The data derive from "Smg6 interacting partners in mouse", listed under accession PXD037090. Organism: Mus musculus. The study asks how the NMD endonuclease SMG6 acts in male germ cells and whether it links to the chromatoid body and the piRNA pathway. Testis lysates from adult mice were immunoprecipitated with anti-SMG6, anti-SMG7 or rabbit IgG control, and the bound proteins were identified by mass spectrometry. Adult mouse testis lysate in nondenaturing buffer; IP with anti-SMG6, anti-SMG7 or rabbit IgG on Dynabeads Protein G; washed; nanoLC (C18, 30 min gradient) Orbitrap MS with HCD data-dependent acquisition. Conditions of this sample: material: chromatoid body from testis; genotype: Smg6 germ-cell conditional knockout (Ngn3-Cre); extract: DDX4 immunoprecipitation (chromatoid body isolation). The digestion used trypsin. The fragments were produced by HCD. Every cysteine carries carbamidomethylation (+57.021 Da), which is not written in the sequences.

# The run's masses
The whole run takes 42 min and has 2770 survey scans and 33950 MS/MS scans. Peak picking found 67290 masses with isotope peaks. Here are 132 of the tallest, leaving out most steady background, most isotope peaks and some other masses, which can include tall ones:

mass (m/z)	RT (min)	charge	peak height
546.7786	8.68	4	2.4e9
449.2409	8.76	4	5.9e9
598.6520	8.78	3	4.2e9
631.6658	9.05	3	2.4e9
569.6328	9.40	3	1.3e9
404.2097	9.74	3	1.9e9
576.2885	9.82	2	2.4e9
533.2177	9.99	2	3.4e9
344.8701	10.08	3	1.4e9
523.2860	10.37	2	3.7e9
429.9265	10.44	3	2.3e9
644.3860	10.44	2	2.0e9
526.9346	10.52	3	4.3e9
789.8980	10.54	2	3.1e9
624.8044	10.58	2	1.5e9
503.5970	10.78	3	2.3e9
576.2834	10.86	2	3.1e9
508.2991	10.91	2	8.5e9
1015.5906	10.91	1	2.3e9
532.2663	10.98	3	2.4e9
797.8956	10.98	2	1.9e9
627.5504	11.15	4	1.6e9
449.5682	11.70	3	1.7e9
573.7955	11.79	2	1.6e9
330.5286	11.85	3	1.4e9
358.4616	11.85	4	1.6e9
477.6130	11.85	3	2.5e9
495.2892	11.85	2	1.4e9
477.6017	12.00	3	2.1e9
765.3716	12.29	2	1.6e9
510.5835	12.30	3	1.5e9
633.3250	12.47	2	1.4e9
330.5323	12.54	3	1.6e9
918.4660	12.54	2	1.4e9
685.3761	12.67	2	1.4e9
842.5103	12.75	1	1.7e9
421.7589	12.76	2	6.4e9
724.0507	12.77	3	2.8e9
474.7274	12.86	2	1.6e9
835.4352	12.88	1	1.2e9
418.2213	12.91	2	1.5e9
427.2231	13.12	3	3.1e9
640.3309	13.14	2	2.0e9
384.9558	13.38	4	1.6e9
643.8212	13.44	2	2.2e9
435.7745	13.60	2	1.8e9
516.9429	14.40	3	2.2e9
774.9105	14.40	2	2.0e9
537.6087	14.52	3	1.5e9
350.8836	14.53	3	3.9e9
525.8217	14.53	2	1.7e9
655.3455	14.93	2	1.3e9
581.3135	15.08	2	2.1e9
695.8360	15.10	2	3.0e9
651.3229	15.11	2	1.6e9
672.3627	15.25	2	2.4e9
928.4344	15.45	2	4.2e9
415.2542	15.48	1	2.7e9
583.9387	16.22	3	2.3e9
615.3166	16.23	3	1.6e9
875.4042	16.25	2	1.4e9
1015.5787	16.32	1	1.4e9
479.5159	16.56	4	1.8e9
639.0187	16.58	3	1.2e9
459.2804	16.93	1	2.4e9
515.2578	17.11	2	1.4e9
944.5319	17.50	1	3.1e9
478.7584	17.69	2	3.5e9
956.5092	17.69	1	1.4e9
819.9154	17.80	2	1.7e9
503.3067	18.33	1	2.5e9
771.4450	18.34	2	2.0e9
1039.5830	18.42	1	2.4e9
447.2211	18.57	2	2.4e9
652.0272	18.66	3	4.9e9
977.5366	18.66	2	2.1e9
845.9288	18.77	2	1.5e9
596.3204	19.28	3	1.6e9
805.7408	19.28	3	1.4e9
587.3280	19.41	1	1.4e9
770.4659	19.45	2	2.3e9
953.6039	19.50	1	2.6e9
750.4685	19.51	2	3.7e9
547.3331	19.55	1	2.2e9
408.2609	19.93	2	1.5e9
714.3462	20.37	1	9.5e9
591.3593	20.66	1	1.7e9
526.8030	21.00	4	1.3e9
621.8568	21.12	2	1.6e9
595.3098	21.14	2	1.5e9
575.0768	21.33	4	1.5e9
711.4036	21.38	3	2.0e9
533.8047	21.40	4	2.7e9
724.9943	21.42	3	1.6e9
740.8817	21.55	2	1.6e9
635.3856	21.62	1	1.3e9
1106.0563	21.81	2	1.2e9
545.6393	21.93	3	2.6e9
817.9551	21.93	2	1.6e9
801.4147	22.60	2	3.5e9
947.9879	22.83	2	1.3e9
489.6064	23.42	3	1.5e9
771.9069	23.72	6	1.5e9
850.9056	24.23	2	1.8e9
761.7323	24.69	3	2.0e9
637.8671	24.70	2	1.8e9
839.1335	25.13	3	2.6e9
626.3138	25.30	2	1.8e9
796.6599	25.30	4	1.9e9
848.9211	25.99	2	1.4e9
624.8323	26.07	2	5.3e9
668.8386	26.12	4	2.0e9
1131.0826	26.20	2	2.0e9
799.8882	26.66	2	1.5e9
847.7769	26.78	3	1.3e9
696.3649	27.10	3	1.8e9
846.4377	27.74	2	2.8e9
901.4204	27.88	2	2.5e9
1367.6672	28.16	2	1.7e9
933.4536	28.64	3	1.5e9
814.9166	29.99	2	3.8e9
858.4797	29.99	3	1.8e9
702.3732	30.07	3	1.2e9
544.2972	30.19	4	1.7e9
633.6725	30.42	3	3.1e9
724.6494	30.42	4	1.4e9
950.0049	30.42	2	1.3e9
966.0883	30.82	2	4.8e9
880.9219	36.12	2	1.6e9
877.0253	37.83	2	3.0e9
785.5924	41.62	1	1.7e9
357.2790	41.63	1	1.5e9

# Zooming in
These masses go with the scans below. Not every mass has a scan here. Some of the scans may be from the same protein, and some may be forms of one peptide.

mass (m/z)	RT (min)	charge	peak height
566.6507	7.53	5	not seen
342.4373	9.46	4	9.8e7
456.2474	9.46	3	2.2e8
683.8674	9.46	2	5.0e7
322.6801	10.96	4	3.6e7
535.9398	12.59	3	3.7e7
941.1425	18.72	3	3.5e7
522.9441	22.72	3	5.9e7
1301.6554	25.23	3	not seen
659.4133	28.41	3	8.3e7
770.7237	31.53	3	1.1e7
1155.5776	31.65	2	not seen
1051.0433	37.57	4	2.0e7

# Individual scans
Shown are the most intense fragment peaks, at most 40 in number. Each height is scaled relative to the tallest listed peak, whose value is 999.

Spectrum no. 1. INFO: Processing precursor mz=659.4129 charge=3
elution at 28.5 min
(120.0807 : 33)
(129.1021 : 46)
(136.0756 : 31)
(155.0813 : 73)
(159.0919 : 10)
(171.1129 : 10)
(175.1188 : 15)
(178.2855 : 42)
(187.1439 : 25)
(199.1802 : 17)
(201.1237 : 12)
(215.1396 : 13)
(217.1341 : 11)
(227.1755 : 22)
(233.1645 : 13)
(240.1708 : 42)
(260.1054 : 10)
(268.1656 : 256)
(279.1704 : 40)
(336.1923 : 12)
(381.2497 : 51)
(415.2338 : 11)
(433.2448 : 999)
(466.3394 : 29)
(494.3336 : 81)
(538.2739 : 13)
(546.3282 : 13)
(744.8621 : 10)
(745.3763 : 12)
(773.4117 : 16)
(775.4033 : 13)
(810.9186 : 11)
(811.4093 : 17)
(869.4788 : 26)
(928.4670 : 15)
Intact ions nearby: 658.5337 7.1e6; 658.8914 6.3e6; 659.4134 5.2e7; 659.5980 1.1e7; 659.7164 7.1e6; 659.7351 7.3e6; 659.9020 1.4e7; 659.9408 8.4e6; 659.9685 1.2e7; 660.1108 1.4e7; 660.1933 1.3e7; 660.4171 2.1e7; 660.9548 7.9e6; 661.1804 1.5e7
Top candidate: unknown

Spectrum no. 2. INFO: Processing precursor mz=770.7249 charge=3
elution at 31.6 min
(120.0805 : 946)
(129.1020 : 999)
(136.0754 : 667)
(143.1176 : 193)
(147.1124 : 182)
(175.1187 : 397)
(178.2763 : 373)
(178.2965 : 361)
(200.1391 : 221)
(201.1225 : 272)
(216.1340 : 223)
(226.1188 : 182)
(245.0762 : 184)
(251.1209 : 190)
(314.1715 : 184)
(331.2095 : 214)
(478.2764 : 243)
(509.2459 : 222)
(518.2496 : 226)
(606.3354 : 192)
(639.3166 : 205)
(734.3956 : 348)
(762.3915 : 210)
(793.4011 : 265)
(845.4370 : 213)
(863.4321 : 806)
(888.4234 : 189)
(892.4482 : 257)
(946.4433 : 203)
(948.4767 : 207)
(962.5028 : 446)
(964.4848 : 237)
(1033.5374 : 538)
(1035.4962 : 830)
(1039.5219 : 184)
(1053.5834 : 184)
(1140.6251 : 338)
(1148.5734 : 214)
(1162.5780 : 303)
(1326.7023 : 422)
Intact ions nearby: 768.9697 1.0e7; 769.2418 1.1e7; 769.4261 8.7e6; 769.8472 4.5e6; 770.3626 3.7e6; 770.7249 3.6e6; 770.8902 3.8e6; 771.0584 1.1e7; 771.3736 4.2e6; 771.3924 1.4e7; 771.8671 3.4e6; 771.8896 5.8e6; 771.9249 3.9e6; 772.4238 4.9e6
Top candidate: FREMLDATALEAVEQQFGVR [99%]
Protein: Protein kintoun (Dnaaf2, Q8BPI1)
Fragment annotation: immonium F at 120.0805, y1 at 175.1187, int. ALE at 314.1715, y3 at 331.2095, y4 at 478.2764, b9-18^2+ at 509.2459, b9^2+ at 518.2496, y5 at 606.3354, b11^2+ at 639.3166, y6 at 734.3956, y7-18 at 845.4370, y7 at 863.4321, b8-18 at 946.4433, y8 at 962.5028, y9 at 1033.5374, b9 at 1035.4962, b10 at 1148.5734, y10 at 1162.5780

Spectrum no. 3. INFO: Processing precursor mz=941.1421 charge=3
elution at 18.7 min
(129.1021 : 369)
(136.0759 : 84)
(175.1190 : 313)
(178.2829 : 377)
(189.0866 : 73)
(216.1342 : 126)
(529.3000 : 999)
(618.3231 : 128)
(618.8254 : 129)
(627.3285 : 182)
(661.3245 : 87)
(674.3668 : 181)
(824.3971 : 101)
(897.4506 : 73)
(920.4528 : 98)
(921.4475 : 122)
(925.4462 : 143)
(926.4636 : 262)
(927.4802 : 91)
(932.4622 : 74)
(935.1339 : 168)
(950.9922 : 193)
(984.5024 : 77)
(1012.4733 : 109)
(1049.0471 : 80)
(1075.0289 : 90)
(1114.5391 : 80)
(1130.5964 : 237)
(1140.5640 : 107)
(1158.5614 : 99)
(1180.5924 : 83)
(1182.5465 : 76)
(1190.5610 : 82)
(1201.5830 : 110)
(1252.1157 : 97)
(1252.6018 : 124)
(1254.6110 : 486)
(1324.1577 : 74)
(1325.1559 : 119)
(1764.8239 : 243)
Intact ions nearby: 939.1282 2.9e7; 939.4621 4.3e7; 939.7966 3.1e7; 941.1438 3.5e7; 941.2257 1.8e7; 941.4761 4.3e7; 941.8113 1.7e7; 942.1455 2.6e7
Top candidate: TSLTSSMGRPMTGTIQDGVARPMTAVR [60%]
Protein: Intraflagellar transport protein 88 homolog (Ift88, Q61371), if the peptide is right
Fragment annotation: y1 at 175.1190, b2 at 189.0866, y10^2+ at 529.3000, y6 at 674.3668, b9 at 921.4475, parent-18^3+ at 935.1339, y18^2+ at 950.9922, y20-17^2+ at 1049.0471, b22-17^2+ at 1114.5391, y23-17^2+ at 1201.5830, y24-17^2+ at 1252.1157, b26^2+ at 1324.1577, b17 at 1764.8239

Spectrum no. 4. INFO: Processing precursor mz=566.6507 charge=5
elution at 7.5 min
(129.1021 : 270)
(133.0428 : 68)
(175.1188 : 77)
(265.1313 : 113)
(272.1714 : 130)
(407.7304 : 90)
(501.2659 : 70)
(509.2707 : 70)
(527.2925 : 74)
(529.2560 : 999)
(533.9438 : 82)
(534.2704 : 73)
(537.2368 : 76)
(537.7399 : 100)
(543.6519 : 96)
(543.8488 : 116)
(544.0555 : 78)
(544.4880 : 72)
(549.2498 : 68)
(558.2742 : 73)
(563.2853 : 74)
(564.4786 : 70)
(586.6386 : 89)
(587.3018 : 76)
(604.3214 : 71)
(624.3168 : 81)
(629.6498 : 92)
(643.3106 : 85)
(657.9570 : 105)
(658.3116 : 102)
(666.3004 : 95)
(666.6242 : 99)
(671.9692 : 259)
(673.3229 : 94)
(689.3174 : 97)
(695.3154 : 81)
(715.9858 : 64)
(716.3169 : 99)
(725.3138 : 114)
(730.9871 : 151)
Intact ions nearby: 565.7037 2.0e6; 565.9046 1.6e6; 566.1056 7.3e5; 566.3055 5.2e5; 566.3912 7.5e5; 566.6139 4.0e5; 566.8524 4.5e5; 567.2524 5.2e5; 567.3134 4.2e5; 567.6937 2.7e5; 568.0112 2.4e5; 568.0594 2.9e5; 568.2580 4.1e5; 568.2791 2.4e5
Top candidate: unassigned

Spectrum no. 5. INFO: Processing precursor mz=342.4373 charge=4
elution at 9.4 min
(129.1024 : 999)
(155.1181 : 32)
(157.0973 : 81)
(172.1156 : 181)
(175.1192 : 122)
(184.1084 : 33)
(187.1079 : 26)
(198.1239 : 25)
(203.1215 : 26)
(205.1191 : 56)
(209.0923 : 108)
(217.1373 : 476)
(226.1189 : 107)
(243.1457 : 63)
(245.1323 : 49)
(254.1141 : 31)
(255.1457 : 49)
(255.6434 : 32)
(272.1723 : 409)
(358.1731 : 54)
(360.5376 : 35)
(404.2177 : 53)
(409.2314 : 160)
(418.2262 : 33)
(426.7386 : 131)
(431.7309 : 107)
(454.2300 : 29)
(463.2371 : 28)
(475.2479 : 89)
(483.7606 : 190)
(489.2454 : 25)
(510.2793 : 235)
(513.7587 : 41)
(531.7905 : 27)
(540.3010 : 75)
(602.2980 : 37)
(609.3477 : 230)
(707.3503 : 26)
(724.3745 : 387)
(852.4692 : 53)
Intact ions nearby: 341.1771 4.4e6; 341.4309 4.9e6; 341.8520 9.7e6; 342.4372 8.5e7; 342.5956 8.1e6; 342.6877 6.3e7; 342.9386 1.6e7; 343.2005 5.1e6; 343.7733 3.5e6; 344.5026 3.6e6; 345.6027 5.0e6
Top candidate: GVMINKDVTHPR [99%]
Protein: T-complex protein 1 subunit gamma (Cct3, P80318)
Fragment annotation: a2 at 129.1024, b2 at 157.0973, y1 at 175.1192, y3^2+ at 205.1191, int. MI-28 at 217.1373, int. NK at 243.1457, int. MI at 245.1323, y2-17 at 255.1457, y4^2+ at 255.6434, y2 at 272.1723, int. NKD at 358.1731, y9^3+ at 360.5376, y10^3+ at 404.2177, y3 at 409.2314, y7-17^2+ at 418.2262, y7^2+ at 426.7386, y8-17^2+ at 475.2479, y8^2+ at 483.7606, y4 at 510.2793, y9-17^2+ at 531.7905, y9^2+ at 540.3010, y5 at 609.3477, y6-17 at 707.3503, y6 at 724.3745, y7 at 852.4692

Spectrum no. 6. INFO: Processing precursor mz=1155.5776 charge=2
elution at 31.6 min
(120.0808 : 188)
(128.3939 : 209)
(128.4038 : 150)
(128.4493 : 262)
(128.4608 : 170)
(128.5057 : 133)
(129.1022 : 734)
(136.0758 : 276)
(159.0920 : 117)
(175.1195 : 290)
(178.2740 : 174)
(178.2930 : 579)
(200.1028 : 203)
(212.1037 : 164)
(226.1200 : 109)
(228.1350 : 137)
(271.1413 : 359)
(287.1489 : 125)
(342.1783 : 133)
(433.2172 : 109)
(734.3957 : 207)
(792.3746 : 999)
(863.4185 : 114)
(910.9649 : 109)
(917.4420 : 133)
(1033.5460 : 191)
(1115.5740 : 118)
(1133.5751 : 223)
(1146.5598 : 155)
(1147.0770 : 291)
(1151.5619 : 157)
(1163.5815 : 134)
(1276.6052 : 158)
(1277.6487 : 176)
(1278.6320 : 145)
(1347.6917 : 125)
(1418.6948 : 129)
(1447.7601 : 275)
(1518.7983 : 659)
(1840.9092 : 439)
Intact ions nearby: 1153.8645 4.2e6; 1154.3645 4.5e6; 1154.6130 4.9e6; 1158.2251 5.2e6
The same neutral mass as scan 2, in a different charge state and at about the same time. Shared peaks include that scan's y1, y6 and y9.
Top candidate: FREMLDATALEAVEQQFGVR [90%]
Protein: Protein kintoun (Dnaaf2, Q8BPI1)
Fragment annotation: immonium F at 120.0808, y1 at 175.1195, b2-17 at 287.1489, b3 at 433.2172, y6 at 734.3957, b6 at 792.3746, b7 at 863.4185, y9 at 1033.5460, parent-17^2+ at 1147.0770, y13 at 1447.7601, y14 at 1518.7983

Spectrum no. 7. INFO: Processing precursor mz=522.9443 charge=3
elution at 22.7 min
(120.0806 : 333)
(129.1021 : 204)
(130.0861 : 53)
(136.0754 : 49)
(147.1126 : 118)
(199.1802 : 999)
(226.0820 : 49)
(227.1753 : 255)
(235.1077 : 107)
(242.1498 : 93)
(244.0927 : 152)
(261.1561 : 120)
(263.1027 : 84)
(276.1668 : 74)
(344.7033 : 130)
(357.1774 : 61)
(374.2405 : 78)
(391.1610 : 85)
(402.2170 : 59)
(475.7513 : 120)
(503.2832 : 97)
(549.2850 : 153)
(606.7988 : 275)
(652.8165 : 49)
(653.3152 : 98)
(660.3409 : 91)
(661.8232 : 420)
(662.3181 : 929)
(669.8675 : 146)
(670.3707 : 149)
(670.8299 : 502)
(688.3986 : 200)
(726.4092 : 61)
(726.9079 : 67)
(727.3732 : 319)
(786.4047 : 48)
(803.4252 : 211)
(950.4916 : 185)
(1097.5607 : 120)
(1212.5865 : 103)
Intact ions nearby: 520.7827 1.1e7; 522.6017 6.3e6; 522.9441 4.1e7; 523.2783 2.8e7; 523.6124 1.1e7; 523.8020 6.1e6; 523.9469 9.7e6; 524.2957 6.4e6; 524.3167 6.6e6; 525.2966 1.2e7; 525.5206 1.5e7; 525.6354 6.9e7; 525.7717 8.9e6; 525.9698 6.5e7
Top candidate: INELEELKLYM[Oxidation]R [35%]
Protein: 2610042L04Rik protein (2610042L04Rik, Q9D073), if the peptide is right
Fragment annotation: immonium Y at 136.0754, b3 at 357.1774, y7-18^2+ at 475.7513, y8^2+ at 549.2850, y5 at 726.4092, y11^2+ at 727.3732, y8 at 1097.5607

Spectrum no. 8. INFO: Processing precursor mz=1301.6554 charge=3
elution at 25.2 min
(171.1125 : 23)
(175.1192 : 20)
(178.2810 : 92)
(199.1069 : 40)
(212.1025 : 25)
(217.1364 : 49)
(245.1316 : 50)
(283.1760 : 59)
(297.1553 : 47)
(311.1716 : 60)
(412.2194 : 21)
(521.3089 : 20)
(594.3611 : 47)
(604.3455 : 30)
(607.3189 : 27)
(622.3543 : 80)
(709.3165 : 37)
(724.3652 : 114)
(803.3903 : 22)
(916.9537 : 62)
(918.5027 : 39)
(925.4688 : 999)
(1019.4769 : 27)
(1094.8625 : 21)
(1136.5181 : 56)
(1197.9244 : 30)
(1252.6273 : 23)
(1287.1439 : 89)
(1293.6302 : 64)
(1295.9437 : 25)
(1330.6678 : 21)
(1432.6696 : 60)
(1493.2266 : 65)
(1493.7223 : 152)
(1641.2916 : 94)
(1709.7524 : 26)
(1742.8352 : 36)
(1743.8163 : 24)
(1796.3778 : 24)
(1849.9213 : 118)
Top candidate: TPLPGGVPAQPEGEPPGLFPDPPYPYRYPAAAAANTAR [60%]
Protein: Protein kintoun (Dnaaf2, Q8BPI1), if the peptide is right
Fragment annotation: a2 at 171.1125, y1 at 175.1192, b2 at 199.1069, int. PGG at 212.1025, int. PAQ at 297.1553, int. PGGV at 311.1716, int. PLPGGV at 521.3089, a7 at 594.3611, b7-18 at 604.3455, b7 at 622.3543, y17-17^2+ at 916.9537, b10 at 918.5027, y17^2+ at 925.4688, y35^3+ at 1197.9244, y24^2+ at 1287.1439, b14 at 1330.6678, y28^2+ at 1493.2266, y28^2+ M+1 at 1493.7223, y31^2+ at 1641.2916, y35^2+ at 1796.3778, y17 at 1849.9213

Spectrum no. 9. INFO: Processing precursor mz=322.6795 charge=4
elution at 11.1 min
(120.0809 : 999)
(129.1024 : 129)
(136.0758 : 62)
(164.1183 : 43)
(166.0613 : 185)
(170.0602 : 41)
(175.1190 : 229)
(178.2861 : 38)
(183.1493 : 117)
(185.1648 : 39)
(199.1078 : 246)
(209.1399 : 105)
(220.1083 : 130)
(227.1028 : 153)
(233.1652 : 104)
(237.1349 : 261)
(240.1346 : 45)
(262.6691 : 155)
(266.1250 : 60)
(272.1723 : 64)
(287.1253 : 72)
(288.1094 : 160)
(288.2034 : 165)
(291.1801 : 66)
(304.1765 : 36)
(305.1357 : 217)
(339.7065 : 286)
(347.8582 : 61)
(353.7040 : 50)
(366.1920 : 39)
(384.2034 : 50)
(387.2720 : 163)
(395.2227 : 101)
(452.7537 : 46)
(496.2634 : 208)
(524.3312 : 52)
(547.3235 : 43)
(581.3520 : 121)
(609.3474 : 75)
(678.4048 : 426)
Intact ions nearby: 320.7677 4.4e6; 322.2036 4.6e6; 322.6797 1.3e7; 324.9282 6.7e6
Top candidate: FVHPEPGHVLR [99%]
Protein: Protein kintoun (Dnaaf2, Q8BPI1)
Fragment annotation: immonium F at 120.0809, y1 at 175.1190, int. PE-28 at 199.1078, int. VH-28 at 209.1399, int. PE at 227.1028, int. VH at 237.1349, y4^2+ at 262.6691, y2 at 288.2034, y5^2+ at 291.1801, y6^2+ at 339.7065, y9^3+ at 347.8582, b3-18 at 366.1920, b3 at 384.2034, y3 at 387.2720, y7-18^2+ at 395.2227, y8^2+ at 452.7537, y4 at 524.3312, y5 at 581.3520, y6 at 678.4048

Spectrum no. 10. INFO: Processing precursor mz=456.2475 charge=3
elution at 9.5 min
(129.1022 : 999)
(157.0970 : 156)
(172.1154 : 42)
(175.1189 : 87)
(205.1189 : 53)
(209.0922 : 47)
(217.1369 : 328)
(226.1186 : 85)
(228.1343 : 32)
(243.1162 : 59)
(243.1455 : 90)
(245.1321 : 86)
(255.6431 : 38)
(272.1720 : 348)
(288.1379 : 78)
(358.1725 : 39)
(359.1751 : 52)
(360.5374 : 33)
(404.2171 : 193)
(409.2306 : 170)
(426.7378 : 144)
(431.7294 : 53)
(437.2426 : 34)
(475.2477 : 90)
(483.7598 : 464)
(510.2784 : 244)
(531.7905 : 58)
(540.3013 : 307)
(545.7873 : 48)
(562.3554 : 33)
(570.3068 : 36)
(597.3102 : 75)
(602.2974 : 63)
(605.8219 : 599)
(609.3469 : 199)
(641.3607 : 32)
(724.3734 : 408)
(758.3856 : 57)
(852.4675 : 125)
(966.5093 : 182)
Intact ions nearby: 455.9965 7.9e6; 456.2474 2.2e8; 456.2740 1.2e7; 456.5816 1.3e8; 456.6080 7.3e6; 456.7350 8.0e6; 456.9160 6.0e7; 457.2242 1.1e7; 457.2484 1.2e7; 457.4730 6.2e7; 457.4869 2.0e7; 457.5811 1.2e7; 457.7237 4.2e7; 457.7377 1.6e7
The same neutral mass as scan 5, at another charge and at about the same time. Recurring here: that scan's y5, y6, y7, y7^2+, y8^2+, y9^2+, y9^3+ and y10^3+.
Top candidate: GVMINKDVTHPR [99%]
Protein: T-complex protein 1 subunit gamma (Cct3, P80318)
Fragment annotation: a2 at 129.1022, b2 at 157.0970, y1 at 175.1189, y3^2+ at 205.1189, int. MI-28 at 217.1369, int. IN at 228.1343, int. NK at 243.1455, int. MI at 245.1321, y4^2+ at 255.6431, y2 at 272.1720, b3 at 288.1379, int. NKD at 358.1725, int. MIN at 359.1751, y9^3+ at 360.5374, y10^3+ at 404.2171, y3 at 409.2306, y7^2+ at 426.7378, y11^3+ at 437.2426, y8-17^2+ at 475.2477, y8^2+ at 483.7598, y4 at 510.2784, y9-17^2+ at 531.7905, y9^2+ at 540.3013, y10-17^2+ at 597.3102, y10^2+ at 605.8219, y5 at 609.3469, y6 at 724.3734, b7 at 758.3856, y7 at 852.4675, y8 at 966.5093

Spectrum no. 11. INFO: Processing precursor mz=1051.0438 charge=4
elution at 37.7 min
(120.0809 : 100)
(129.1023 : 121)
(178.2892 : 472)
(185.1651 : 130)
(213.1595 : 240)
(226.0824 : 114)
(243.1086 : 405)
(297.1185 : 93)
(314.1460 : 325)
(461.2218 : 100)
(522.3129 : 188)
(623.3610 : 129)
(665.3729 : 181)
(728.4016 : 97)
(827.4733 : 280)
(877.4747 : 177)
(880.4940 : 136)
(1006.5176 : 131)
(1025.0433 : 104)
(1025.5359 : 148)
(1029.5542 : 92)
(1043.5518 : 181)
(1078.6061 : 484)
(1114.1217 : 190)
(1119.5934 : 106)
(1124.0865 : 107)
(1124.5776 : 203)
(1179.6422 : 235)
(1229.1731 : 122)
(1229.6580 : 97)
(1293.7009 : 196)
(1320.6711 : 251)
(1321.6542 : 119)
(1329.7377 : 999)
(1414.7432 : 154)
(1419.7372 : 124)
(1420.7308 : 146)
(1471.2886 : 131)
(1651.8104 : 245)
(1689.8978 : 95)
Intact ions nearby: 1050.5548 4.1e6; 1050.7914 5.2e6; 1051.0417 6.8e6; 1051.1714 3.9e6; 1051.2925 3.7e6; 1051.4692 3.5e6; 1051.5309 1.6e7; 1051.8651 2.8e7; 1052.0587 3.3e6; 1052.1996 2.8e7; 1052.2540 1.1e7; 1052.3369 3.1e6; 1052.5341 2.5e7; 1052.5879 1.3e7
Top candidate: unassigned

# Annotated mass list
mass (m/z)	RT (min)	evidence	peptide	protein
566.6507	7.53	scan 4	unknown	-
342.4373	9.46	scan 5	GVMINKDVTHPR	Cct3
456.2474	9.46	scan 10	GVMINKDVTHPR	Cct3
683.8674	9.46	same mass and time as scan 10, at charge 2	GVMINKDVTHPR	Cct3
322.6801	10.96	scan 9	FVHPEPGHVLR	Dnaaf2
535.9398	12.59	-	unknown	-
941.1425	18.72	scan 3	TSLTSSMGRPMTGTIQDGVARPMTAVR (uncertain)	Ift88, if the peptide is right
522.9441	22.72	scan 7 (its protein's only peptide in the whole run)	INELEELKLYM[Oxidation]R (only a guess)	2610042L04Rik protein (Q9D073), if the peptide is right (rests on one peptide)
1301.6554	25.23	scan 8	TPLPGGVPAQPEGEPPGLFPDPPYPYRYPAAAAANTAR (uncertain)	Dnaaf2, if the peptide is right
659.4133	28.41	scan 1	unknown	-
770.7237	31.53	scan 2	FREMLDATALEAVEQQFGVR	Dnaaf2
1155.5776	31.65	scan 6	FREMLDATALEAVEQQFGVR	Dnaaf2
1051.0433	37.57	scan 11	unknown	-

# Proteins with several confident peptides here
- Scans 2, 6 and 9: 2 peptides of Protein kintoun (Dnaaf2, Q8BPI1). These scans cover residues 69-79 and 159-178 of its 814 residues. Scan 8 may belong here too.